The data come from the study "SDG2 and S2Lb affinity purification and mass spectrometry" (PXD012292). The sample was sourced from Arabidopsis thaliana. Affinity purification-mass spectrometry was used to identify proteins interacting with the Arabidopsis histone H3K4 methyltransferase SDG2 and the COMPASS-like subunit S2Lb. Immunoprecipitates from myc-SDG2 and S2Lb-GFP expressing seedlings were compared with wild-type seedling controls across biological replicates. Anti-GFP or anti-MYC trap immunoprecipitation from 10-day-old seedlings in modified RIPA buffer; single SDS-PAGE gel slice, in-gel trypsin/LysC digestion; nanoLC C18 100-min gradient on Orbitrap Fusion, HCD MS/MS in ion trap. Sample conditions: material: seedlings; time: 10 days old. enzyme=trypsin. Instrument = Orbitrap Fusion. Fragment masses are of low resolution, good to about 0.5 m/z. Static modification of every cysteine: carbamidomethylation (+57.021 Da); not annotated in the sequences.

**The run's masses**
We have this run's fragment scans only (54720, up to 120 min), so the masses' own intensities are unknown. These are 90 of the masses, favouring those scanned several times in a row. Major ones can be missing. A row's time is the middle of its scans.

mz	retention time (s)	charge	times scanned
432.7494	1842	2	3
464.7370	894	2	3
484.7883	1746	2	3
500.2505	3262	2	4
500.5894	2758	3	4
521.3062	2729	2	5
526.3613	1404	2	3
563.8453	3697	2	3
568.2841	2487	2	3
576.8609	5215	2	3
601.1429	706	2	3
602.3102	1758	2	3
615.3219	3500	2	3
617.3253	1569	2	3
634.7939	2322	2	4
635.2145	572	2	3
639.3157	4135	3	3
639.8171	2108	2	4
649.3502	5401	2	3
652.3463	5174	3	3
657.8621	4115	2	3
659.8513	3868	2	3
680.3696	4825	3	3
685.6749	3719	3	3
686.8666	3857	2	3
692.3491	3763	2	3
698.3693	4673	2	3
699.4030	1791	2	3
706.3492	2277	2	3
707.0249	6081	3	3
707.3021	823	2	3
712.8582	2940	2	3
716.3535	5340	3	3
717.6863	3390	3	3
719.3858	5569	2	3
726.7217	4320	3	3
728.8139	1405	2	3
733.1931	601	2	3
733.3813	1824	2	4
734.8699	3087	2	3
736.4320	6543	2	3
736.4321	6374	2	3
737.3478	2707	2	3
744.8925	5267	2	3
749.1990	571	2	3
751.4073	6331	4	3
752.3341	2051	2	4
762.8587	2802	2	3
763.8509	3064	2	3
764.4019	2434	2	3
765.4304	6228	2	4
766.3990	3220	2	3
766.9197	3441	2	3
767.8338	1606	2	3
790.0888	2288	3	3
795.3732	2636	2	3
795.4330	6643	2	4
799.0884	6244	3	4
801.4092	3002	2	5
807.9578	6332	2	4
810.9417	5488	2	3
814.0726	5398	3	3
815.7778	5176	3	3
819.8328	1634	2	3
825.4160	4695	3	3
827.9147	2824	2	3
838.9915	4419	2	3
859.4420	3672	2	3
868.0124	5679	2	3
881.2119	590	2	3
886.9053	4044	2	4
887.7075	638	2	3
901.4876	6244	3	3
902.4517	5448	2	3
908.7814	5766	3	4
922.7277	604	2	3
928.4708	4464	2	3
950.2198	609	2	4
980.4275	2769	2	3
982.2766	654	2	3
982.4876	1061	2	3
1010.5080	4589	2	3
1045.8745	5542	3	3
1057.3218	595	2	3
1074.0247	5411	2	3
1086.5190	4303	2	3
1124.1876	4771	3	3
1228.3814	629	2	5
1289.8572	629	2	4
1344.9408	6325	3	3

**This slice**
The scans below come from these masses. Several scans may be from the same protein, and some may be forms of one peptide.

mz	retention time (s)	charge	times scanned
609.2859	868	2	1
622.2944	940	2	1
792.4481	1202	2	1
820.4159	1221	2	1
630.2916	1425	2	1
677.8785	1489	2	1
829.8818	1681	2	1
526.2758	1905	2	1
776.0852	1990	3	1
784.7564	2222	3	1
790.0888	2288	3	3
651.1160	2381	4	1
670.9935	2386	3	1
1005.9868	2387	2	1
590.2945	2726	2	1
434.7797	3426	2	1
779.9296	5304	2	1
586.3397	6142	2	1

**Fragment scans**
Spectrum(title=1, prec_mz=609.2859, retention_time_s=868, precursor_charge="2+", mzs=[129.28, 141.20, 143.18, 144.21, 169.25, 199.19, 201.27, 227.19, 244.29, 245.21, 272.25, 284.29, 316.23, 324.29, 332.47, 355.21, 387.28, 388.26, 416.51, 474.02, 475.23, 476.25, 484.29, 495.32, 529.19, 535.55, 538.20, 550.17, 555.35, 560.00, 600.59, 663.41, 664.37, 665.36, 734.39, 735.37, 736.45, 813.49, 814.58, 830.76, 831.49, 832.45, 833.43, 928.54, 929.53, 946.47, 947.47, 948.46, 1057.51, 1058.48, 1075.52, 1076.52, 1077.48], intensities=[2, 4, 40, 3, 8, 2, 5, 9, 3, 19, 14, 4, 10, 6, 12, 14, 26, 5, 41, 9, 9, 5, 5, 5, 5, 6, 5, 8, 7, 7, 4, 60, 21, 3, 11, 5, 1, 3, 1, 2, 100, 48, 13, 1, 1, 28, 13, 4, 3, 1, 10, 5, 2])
Likeliest peptide: AAEDPAPASSSSK
Confidence: firm, 99%
Other contenders: -
Protein: Photosystem I reaction center subunit IV A, chloroplastic (PSAE1, Q9S831)
Peak identities: 831.49: y9; 663.41: y7; 832.45: y9 M+1; 416.51: y9^2; 143.18: b2; 946.47: y10; 387.28: b4; 664.37: y7 M+1; 272.25: b3; 947.47: y10 M+1; 332.47: y7^2; 734.39: y8; 1075.52: y11; 474.02: y10^2; 555.35: b6; 1076.52: y11 M+1; 484.29: b5; 388.26: b4 M+1; 495.32: y5; 735.37: y8 M+1; 600.59: parent-18^2; 1057.51: y11-18; 813.49: y9-18; 244.29: a3; 929.53: y10-17; 814.58: y9-18 M+1; 928.54: y10-18

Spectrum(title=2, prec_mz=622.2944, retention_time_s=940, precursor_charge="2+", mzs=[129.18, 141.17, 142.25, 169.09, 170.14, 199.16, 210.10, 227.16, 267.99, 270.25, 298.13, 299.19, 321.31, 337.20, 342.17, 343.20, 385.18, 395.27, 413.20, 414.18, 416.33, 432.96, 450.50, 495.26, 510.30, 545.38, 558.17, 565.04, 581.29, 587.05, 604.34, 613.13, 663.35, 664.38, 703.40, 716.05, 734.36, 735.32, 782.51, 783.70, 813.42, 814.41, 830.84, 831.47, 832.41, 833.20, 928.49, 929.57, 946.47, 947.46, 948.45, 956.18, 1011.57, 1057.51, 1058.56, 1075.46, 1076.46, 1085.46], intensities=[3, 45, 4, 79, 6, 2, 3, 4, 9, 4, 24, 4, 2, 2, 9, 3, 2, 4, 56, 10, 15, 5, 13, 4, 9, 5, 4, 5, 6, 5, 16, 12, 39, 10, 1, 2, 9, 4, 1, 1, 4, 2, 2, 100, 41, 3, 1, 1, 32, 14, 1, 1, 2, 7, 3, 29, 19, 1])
Compared with scan 1, this peptide measures about 26.02 Da heavier. The peaks in common include that scan's y5, y7, y8, y9, y9^2, y10 and y11. Moved by the same mass: that scan's b2 to 169.09, b3 to 298.13, b4 to 413.20, b5 to 510.30, b6 to 581.29.
Likeliest peptide: [+26.0157]-AAEDPAPASSSSK
Confidence: good, 85%
Other contenders: something else (speculative, 15%)
Protein: Photosystem I reaction center subunit IV A, chloroplastic (PSAE1, Q9S831)
Peak identities: 831.47: y9; 169.09: b2; 413.20: b4; 141.17: a2; 832.41: y9 M+1; 663.35: y7; 946.47: y10; 1075.46: y11; 298.13: b3; 1076.46: y11 M+1; 416.33: y9^2; 947.46: y10 M+1; 613.13: parent-18^2; 664.38: y7 M+1; 414.18: b4 M+1; 734.36: y8; 510.30: b5; 1057.51: y11-18; 581.29: b6; 495.26: y5; 395.27: b4-18; 270.25: a3; 813.42: y9-18; 735.32: y8 M+1; 129.18: y1-18; 928.49: y10-18

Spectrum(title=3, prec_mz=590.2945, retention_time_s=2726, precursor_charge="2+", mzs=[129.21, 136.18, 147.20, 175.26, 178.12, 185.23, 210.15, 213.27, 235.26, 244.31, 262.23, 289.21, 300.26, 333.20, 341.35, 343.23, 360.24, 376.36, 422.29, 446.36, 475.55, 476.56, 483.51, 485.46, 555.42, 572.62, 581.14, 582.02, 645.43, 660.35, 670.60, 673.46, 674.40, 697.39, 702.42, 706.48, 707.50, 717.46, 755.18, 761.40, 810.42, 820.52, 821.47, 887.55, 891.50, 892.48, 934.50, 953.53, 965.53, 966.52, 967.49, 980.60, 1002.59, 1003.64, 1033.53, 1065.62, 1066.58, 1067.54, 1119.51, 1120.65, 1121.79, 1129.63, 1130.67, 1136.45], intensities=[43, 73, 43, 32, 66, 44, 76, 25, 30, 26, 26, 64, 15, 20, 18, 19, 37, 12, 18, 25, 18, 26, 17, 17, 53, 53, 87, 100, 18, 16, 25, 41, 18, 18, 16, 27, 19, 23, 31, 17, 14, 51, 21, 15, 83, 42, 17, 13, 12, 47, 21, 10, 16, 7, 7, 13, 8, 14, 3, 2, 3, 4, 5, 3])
Likeliest peptide: CQAFINLADK
Confidence: firm, 99%
Other contenders: -
Protein: NDR1/HIN1-like protein 12 (NHL12, Q9SJ54)
Peak identities: 581.14: parent-18^2; 891.50: y8; 289.21: b2; 820.52: y7; 129.21: y1-18; 147.20: y1; 892.48: y8 M+1; 673.46: y6; 360.24: b3; 262.23: y2; 446.36: y4; 717.46: b6-17; 821.47: y7 M+1; 333.20: y3; 343.23: b3-17; 674.40: y6 M+1; 1002.59: y9-17; 1033.53: b9; 1003.64: y9-17 M+1

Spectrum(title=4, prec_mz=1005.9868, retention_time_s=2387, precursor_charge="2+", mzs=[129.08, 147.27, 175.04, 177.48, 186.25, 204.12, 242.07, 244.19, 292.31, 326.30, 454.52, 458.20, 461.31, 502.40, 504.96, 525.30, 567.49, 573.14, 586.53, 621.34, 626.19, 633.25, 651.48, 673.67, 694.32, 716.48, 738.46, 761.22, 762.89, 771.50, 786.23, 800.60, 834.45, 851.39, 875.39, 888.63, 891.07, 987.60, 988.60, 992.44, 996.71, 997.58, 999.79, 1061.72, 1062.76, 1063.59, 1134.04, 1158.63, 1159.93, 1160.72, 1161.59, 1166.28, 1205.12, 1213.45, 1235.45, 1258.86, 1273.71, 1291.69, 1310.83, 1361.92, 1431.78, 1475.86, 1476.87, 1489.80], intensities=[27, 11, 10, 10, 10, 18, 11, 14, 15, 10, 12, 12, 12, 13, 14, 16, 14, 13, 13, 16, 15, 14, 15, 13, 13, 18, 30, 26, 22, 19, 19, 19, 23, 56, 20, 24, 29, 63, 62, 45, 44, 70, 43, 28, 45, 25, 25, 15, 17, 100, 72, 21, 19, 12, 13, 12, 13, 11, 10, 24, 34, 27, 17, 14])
Likeliest peptide: TEYKESLPAPENNDLYK
Confidence: firm, 99%
Other contenders: -
Protein: glucan endo-1,3-beta-D-glucosidase (At3g07320, A0A654F4Y2)
Peak identities: 1160.72: y10; 1161.59: y10 M+1; 851.39: b7; 992.44: y8; 996.71: parent-18^2; 738.46: b6; 891.07: y15^2; 129.08: y1-18; 834.45: b7-17; 651.48: b5; 292.31: y2-18; 1489.80: y13; 633.25: b5-18; 1273.71: y11; 147.27: y1

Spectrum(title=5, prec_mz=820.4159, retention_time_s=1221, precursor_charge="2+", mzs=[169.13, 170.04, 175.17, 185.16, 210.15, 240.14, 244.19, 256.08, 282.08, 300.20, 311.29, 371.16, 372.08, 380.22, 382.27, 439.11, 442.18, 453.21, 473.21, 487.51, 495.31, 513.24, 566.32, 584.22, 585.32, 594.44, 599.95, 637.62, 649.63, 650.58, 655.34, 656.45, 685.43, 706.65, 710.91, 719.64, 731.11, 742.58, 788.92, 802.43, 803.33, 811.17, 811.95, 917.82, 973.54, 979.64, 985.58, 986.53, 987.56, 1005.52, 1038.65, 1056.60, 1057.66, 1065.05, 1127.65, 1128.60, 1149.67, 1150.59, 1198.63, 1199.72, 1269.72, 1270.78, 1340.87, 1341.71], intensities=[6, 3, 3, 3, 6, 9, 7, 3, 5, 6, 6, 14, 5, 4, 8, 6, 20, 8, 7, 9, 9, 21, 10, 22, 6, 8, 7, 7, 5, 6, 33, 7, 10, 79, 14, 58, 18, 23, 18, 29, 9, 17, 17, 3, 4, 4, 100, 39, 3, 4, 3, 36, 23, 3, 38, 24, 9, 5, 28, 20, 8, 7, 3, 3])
Likeliest peptide: DSPAAAAAPDGATATKPK
Confidence: firm, 99%
Other contenders: -
Protein: Photosystem I reaction center subunit IV A, chloroplastic (PSAE1, Q9S831)
Peak identities: 985.58: y10; 719.64: y16^2; 986.53: y10 M+1; 1127.65: y12; 1056.60: y11; 655.34: b8; 1198.63: y13; 1128.60: y12 M+1; 1057.66: y11 M+1; 584.22: b7; 513.24: b6; 442.18: b5; 1199.72: y13 M+1; 371.16: b4; 566.32: b7-18; 495.31: b6-18; 1149.67: b14-18; 1269.72: y14; 656.45: b8 M+1; 1270.78: y14 M+1; 599.95: y13^2; 473.21: y4; 244.19: y2; 585.32: b7 M+1; 300.20: b3; 1150.59: b14-18 M+1; 282.08: b3-18; 372.08: b4 M+1; 175.17: a2; 1340.87: y15; 1038.65: y11-18; 1341.71: y15 M+1; 185.16: b2-18

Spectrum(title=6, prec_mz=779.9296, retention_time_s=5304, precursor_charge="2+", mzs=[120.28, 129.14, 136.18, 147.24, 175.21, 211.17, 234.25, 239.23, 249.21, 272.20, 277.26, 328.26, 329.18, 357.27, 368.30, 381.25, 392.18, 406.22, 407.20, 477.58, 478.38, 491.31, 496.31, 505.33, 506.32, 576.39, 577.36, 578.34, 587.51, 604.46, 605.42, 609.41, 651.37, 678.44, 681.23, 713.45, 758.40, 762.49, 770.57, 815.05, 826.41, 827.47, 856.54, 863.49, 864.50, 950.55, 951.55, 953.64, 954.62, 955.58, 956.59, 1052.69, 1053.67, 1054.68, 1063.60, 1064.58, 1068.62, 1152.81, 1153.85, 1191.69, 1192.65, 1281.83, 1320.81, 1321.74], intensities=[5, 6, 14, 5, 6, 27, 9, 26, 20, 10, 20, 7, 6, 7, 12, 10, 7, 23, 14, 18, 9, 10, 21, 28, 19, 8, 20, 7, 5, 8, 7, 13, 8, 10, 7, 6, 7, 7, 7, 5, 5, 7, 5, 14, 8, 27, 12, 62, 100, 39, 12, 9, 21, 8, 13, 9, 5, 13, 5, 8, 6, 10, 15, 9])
Likeliest peptide: [+26.0157]-VLEQLSGQTPVFSK
Confidence: good, 85%
Other contenders: something else (speculative, 15%)
Protein: Large ribosomal subunit protein uL5z (RPL11A, P42795) (or a close relative)
Peak identities: 954.62: a9; 211.17: a2; 950.55: y9; 239.23: b2; 496.31: b4; 577.36: y5; 1320.81: y12; 863.49: y8; 609.41: b5; 1063.60: y10; 951.55: y9 M+1; 368.30: b3; 678.44: y6 or b6-18; 381.25: y3; 1321.74: y12 M+1; 234.25: y2; 1064.58: y10 M+1; 1191.69: y11; 578.34: y5 M+1; 1192.65: y11 M+1; 129.14: y1-18; 147.24: y1; 587.51: y11-18^2

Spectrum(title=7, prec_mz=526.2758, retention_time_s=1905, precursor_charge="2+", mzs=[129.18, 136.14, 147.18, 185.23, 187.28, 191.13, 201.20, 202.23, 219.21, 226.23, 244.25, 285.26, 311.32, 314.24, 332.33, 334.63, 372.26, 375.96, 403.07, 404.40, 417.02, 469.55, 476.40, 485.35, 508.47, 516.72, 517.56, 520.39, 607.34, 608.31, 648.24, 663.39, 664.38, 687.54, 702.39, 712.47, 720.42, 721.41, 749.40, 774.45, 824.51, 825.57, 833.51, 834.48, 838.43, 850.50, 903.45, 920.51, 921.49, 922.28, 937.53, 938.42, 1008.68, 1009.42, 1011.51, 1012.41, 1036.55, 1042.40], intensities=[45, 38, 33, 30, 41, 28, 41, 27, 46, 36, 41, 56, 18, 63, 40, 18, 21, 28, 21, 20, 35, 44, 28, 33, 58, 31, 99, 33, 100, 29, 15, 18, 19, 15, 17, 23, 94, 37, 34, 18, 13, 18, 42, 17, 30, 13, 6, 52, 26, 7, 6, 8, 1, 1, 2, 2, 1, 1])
Likeliest peptide: MSILSTAGSGK
Confidence: good, 90%
Other contenders: -
Protein: Alpha-glucan phosphorylase 2, cytosolic (PHS2, Q9SD76)
Peak identities: 607.34: y7; 517.56: parent-18^2; 720.42: y8; 314.24: b3-18; 920.51: y10; 219.21: b2; 129.18: y1-18; 833.51: y9; 201.20: b2-18 or y5-18^2; 332.33: b3; 721.41: y8 M+1; 147.18: y1; 520.39: y6; 608.31: y7 M+1; 191.13: a2; 921.49: y10 M+1; 834.48: y9 M+1; 702.39: y8-18; 903.45: y10-17

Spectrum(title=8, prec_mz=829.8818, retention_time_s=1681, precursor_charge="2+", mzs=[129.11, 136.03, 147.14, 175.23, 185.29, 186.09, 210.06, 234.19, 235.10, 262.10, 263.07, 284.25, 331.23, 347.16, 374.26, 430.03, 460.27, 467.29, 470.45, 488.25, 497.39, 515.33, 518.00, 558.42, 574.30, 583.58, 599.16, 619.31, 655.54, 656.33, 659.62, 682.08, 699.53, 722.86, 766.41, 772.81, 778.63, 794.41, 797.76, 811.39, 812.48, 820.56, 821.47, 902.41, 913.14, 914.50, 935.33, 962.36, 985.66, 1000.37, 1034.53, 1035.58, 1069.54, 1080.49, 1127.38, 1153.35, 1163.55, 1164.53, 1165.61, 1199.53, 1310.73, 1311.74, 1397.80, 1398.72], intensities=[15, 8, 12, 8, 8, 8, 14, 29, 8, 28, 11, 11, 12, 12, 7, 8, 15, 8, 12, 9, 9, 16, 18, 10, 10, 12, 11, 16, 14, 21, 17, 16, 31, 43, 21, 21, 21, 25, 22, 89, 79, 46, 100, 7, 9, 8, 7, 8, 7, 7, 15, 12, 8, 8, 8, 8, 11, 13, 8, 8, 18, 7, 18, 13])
Likeliest peptide: NFSFEDANHHIAEK
Confidence: firm, 99%
Other contenders: -
Protein: NADH dehydrogenase [ubiquinone] 1 alpha subcomplex subunit 9, mitochondrial (At2g20360, Q9SK66)
Peak identities: 811.39: b7; 820.56: parent-18^2; 699.53: y12^2; 234.19: a2; 262.10: b2; 794.41: b7-17; 772.81: y13^2; 518.00: y9^2; 1310.73: y11; 1397.80: y12; 129.11: y1-18; 460.27: y4; 1034.53: y9; 1398.72: y12 M+1; 147.14: y1; 331.23: b3-18; 1035.58: y9 M+1; 347.16: y3; 1163.55: y10; 1199.53: b10; 1311.74: y11 M+1; 902.41: y8-17

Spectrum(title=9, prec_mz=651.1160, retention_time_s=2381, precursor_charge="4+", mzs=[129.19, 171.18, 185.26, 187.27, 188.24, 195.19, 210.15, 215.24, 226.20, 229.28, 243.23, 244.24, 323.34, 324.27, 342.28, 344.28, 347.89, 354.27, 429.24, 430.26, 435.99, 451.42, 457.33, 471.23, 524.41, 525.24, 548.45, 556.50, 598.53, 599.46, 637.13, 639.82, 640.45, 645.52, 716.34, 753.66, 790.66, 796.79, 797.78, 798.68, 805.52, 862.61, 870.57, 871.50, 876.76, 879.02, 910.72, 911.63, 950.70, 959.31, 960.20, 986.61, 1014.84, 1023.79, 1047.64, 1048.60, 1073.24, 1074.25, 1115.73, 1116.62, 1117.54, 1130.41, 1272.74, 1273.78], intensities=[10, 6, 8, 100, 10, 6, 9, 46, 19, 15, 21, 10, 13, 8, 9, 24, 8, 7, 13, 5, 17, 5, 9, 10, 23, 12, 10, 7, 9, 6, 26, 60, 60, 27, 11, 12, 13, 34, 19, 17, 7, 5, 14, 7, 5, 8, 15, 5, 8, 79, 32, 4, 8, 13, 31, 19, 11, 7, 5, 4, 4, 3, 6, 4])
Likeliest peptide: TIEIVEPPKPPQPQPQQPPQKPK
Confidence: firm, 99%
Other contenders: -
Protein: Heavy metal transport/detoxification superfamily protein (At4g16380, A0A1P8B9B2)
Peak identities: 187.27: a2; 959.31: y17^2; 639.82: y17^3; 215.24: b2; 796.79: y21^3; 1047.64: y9; 637.13: y11^2; 344.28: b3; 524.41: y9^2; 1048.60: y9 M+1; 226.20: y2-18; 910.72: y16^2; 1023.79: y18^2; 429.24: a4; 753.66: y20^3; 1073.24: y19^2; 129.19: y1-18; 457.33: b4; 1014.84: y18-18^2; 950.70: y8; 347.89: y6^2; 805.52: y7-17; 556.50: b5; 354.27: y3-18; 1272.74: y11; 1115.73: b20^2; 1273.78: y11 M+1

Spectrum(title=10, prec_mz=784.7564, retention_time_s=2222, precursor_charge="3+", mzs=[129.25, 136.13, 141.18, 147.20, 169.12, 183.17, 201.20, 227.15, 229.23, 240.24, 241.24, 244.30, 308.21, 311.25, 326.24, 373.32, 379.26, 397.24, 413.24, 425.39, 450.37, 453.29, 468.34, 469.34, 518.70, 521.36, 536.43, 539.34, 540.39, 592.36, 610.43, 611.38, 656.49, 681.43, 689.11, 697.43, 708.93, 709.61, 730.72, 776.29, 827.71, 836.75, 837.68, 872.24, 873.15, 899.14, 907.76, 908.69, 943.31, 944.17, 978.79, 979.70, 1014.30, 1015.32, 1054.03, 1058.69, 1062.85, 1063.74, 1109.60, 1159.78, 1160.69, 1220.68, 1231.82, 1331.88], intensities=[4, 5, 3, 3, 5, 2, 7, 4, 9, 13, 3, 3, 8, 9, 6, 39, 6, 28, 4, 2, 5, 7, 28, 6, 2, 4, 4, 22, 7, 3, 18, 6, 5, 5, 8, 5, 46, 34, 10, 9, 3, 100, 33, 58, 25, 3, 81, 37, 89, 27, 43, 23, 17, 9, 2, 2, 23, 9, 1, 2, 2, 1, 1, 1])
Likeliest peptide: [+26.0157]-DSPAAAAAPDGATATKPKPPPIGPK
Confidence: tentative, 40%
Other contenders: something else (tentative, 60%)
Protein: Photosystem I reaction center subunit IV A, chloroplastic (PSAE1, Q9S831), if the peptide is right
Peak identities: 836.75: y17^2; 943.31: y20^2; 907.76: y19^2; 872.24: y18^2; 708.93: y23^3; 978.79: y21^2; 468.34: b5; 397.24: b4; 1062.85: y23^2; 539.34: b6; 610.43: b7; 1014.30: y22^2; 730.72: y15^2; 229.23: b2; 308.21: b3-18; 540.39: b6 M+1; 201.20: a2; 469.34: b5 M+1; 326.24: b3; 611.38: b7 M+1; 379.26: b4-18; 681.43: b8; 450.37: b5-18; 227.15: y2-17; 521.36: b6-18; 129.25: y1-18; 147.20: y1; 827.71: y17-18^2; 592.36: b7-18; 244.30: y2; 1159.78: y11; 1058.69: y10; 1160.69: y11 M+1; 1331.88: y13

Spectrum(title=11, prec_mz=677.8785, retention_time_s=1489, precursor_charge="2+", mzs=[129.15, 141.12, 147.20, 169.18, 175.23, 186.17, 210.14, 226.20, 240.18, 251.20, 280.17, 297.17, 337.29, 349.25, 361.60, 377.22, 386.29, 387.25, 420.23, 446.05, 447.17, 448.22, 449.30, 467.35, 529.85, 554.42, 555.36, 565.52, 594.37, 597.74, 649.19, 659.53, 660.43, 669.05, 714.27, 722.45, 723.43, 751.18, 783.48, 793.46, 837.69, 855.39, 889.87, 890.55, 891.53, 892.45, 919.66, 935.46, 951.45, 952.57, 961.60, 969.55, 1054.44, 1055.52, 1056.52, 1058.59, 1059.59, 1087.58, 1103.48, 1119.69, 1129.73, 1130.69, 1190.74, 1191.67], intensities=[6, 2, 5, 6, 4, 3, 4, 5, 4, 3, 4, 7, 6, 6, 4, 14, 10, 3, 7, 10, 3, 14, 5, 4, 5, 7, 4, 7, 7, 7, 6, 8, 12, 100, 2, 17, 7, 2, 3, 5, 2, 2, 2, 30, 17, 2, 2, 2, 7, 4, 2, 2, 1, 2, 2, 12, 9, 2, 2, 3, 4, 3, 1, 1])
Likeliest peptide: QPAPAPAPAPAPAAK
Confidence: firm, 99%
Other contenders: -
Protein: Heavy metal transport/detoxification superfamily protein (At4g16380, A0A1P8B9B2)
Peak identities: 669.05: parent-18^2; 890.55: y10; 891.53: y10 M+1; 722.45: y8; 377.22: b4-17; 448.22: b5-17; 1058.59: y12; 386.29: y4; 446.05: y10^2; 1059.59: y12 M+1; 723.43: y8 M+1; 297.17: b3; 951.45: b11-18; 554.42: y6; 565.52: y13^2; 129.15: y1-18; 529.85: y12^2; 147.20: y1; 449.30: b5-17 M+1; 226.20: b2; 793.46: y9; 280.17: b3-17; 1129.73: y13; 1119.69: b13-18; 387.25: y4 M+1; 783.48: b9-18; 1130.69: y13 M+1; 961.60: y11; 969.55: b11; 1191.67: b14-17

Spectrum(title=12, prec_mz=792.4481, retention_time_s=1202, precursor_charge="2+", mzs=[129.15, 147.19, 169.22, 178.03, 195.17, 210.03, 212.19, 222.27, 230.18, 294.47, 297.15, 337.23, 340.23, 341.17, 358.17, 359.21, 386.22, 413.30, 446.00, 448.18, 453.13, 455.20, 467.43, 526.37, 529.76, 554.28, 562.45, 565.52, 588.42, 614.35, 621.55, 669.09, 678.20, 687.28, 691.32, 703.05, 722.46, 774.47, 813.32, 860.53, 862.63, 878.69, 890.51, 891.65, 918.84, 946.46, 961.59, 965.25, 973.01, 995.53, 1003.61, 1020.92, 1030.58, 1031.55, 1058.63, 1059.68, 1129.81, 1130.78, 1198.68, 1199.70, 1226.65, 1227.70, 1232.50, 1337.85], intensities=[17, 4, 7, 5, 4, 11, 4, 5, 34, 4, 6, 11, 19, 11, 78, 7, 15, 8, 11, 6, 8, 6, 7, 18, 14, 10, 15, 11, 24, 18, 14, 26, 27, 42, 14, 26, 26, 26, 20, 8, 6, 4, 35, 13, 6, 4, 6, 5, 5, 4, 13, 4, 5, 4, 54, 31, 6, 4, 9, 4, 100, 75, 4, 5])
Compared with scan 11, the neutral mass is about 229.14 Da heavier. The peaks in common include scan 11's y6, y8, y10, y10^2, y11, y12, y12^2 and y13^2. Moved by the same mass: that scan's b2 to 455.20 (b4 here), b3 to 526.37 (b5 here), b11 to 1198.68 (b13 here).
Likeliest peptide: TKQPAPAPAPAPAPAAK
Confidence: firm, 99%
Other contenders: -
Protein: Heavy metal transport/detoxification superfamily protein (At4g16380, A0A1P8B9B2)
Peak identities: 1226.65: y14; 358.17: b3; 1227.70: y14 M+1; 1058.63: y12; 890.51: y10; 230.18: b2; 1059.68: y12 M+1; 678.20: y15^2; 722.46: y8; 774.47: b8-17; 340.23: b3-18; 526.37: b5; 129.15: y1-18; 386.22: y4; 529.76: y12^2; 891.65: y10 M+1; 446.00: y10^2; 565.52: y13^2; 554.28: y6; 1198.68: b13; 359.21: b3 M+1; 455.20: b4; 961.59: y11; 862.63: b9; 1337.85: y15-17; 1030.58: b11; 1031.55: b11 M+1; 212.19: b2-18; 147.19: y1; 1199.70: b13 M+1

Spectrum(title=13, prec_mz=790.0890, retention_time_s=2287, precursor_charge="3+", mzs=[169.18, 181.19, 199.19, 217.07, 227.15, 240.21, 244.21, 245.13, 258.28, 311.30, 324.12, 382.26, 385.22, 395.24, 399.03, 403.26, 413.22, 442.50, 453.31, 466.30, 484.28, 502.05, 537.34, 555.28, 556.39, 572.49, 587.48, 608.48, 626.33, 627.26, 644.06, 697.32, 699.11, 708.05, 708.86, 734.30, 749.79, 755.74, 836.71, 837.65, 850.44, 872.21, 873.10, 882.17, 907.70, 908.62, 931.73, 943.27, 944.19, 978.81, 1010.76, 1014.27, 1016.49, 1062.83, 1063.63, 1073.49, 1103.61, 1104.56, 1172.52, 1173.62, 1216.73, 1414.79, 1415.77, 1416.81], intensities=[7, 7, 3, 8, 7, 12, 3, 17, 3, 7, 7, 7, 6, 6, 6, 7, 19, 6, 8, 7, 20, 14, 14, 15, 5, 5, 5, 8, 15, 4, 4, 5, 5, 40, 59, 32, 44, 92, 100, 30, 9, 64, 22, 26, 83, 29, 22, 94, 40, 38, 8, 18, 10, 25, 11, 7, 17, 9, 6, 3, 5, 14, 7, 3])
Likeliest peptide: unassigned

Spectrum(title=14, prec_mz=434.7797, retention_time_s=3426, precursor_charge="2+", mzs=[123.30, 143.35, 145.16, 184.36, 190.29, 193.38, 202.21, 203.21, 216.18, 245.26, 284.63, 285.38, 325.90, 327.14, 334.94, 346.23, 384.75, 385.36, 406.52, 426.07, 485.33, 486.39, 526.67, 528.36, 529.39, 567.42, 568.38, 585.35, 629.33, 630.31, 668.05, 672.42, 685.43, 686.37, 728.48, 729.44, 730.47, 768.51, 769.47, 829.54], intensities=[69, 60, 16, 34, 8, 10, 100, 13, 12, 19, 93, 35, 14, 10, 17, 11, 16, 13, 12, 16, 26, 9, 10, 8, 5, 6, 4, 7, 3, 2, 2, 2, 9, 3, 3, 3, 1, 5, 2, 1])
Likeliest peptide: unknown

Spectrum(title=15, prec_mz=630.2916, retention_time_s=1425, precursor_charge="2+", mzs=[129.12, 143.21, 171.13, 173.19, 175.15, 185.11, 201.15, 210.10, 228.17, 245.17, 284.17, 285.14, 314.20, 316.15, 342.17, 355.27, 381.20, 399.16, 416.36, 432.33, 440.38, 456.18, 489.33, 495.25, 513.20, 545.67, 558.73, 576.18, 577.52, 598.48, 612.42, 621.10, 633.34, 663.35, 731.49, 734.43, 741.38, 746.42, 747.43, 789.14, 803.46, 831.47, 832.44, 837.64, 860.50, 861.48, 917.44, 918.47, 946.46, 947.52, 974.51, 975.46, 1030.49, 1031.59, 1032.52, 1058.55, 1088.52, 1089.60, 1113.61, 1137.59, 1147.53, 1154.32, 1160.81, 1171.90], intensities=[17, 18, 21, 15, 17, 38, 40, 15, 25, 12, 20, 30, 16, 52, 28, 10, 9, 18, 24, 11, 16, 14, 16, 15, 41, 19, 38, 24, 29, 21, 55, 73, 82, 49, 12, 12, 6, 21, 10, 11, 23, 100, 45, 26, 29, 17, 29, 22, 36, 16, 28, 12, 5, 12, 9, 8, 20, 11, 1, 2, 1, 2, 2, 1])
Likeliest peptide: LGGGDDIYMYR
Confidence: good, 90%
Other contenders: -
Protein: FCS-Like Zinc finger 11 (FLZ11, Q9SL94)
Peak identities: 621.10: parent-18^2; 285.14: b4; 860.50: y6; 228.17: b3; 171.13: b2; 143.21: a2; 175.15: y1; 861.48: y6 M+1; 210.10: b3-18

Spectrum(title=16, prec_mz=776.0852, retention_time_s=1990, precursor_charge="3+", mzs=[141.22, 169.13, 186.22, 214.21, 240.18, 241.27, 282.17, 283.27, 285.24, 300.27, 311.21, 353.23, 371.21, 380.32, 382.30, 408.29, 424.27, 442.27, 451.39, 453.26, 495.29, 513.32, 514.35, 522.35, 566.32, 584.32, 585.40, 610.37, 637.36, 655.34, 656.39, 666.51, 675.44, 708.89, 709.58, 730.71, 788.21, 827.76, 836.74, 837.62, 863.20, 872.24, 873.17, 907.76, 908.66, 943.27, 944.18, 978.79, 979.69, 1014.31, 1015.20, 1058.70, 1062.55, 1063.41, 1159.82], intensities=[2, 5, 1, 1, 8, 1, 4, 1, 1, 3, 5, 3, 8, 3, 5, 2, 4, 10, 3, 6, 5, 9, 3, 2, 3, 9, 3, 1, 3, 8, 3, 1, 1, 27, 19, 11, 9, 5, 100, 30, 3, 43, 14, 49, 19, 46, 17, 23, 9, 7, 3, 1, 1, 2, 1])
Against scan 5, this peptide measures about 686.42 Da heavier. Shared peaks include scan 5's b3, b4, b5, b6, b7 and b8. Shifted by that mass, divided by the ion's charge: scan 5's y4 to 1159.82 (y11 here), y13^2 to 943.27 (y20^2 here).
Likeliest peptide: DSPAAAAAPDGATATKPKPPPIGPK
Confidence: firm, 99%
Other contenders: -
Protein: Photosystem I reaction center subunit IV A, chloroplastic (PSAE1, Q9S831)
Peak identities: 836.74: y17^2; 907.76: y19^2; 943.27: y20^2; 872.24: y18^2; 708.89: y23^3; 978.79: y21^2; 730.71: y15^2; 442.27: b5; 513.32: b6; 788.21: y16^2; 584.32: b7; 655.34: b8; 371.21: b4; 1014.31: y22^2; 495.29: b6-18; 424.27: b5-18; 282.17: b3-18; 637.36: b8-18; 585.40: b7 M+1; 656.39: b8 M+1; 863.20: y18-18^2; 566.32: b7-18; 300.27: b3; 514.35: b6 M+1; 1159.82: y11; 1058.70: y10

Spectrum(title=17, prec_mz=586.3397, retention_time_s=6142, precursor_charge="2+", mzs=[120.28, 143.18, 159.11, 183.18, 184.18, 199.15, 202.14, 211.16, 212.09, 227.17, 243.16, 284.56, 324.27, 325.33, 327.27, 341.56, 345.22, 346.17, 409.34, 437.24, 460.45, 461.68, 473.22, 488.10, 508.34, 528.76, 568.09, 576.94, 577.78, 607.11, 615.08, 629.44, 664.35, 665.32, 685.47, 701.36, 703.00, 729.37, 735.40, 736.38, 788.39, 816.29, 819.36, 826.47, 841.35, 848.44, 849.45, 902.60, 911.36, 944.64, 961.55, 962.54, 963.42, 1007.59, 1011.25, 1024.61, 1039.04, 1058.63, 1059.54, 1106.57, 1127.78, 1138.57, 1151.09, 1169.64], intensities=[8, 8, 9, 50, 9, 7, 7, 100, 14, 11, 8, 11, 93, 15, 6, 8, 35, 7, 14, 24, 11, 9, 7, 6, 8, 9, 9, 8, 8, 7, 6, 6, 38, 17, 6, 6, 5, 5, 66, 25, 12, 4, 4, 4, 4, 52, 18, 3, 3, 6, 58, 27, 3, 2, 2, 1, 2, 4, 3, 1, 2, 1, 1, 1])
Likeliest peptide: unknown

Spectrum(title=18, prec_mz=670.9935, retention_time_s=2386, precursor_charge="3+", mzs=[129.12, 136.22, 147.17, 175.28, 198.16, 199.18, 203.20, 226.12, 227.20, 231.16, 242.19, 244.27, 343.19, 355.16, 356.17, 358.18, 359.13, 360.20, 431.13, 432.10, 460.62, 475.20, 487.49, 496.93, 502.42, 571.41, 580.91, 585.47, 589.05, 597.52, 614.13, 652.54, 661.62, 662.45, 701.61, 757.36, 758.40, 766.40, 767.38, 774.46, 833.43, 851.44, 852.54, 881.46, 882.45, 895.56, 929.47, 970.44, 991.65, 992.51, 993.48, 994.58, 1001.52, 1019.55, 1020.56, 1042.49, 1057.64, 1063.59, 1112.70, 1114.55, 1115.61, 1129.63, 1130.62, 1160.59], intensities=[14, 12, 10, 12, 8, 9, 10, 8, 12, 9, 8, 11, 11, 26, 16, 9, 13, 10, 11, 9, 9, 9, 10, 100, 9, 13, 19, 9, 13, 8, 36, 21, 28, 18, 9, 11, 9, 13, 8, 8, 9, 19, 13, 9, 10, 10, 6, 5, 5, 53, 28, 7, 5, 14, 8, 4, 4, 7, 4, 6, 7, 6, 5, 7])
The same neutral mass as scan 4, at another charge and at about the same time. Shared peaks include that scan's y1, y8 and y10.
Likeliest peptide: TEYKESLPAPENNDLYK
Confidence: firm, 99%
Other contenders: -
Protein: glucan endo-1,3-beta-D-glucosidase (At3g07320, A0A654F4Y2)
Peak identities: 496.93: y8^2; 992.51: y8; 993.48: y8 M+1; 851.44: b7 or b15^2; 580.91: y10^2; 129.12: y1-18; 1019.55: b9; 766.40: y6; 136.22: Imm-Y; 147.17: y1; 895.56: y7; 231.16: b2; 833.43: b7-18; 1020.56: b9 M+1; 767.38: y6 M+1; 1063.59: y9; 1160.59: y10; 1001.52: b9-18

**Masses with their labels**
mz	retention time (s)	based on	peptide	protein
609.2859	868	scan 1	AAEDPAPASSSSK	PSAE1
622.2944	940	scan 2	[+26.0157]-AAEDPAPASSSSK	PSAE1
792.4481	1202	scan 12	TKQPAPAPAPAPAPAAK	Heavy metal transport/detoxification superfamily protein (A0A1P8B9B2)
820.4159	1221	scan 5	DSPAAAAAPDGATATKPK	PSAE1
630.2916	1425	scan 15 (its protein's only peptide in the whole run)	LGGGDDIYMYR	FLZ11 (rests on one peptide)
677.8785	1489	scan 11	QPAPAPAPAPAPAAK	Heavy metal transport/detoxification superfamily protein (A0A1P8B9B2)
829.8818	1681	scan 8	NFSFEDANHHIAEK	At2g20360
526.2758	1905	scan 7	MSILSTAGSGK	PHS2
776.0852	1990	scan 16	DSPAAAAAPDGATATKPKPPPIGPK	PSAE1
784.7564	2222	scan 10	[+26.0157]-DSPAAAAAPDGATATKPKPPPIGPK (only a guess)	PSAE1, if the peptide is right
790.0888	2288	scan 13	no label	-
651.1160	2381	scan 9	TIEIVEPPKPPQPQPQQPPQKPK	Heavy metal transport/detoxification superfamily protein (A0A1P8B9B2)
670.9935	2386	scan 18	TEYKESLPAPENNDLYK	glucan endo-1,3-beta-D-glucosidase (A0A654F4Y2)
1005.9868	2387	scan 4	TEYKESLPAPENNDLYK	glucan endo-1,3-beta-D-glucosidase (A0A654F4Y2)
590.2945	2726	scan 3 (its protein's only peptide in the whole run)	CQAFINLADK	NHL12 (rests on one peptide)
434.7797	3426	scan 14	no label	-
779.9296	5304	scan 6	[+26.0157]-VLEQLSGQTPVFSK	RPL11A (or a close relative)
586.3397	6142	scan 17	no label	-

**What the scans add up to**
- Scans 1, 2, 5 and 16: 3 peptides of Photosystem I reaction center subunit IV A, chloroplastic (PSAE1, Q9S831). These scans cover residues 45-82 of its 143 residues. Scan 10 may belong here too.
- Scans 9, 11 and 12: 3 peptides of Heavy metal transport/detoxification superfamily protein (At4g16380, A0A1P8B9B2). These scans cover residues 82-104 and 144-160 of its 261 residues.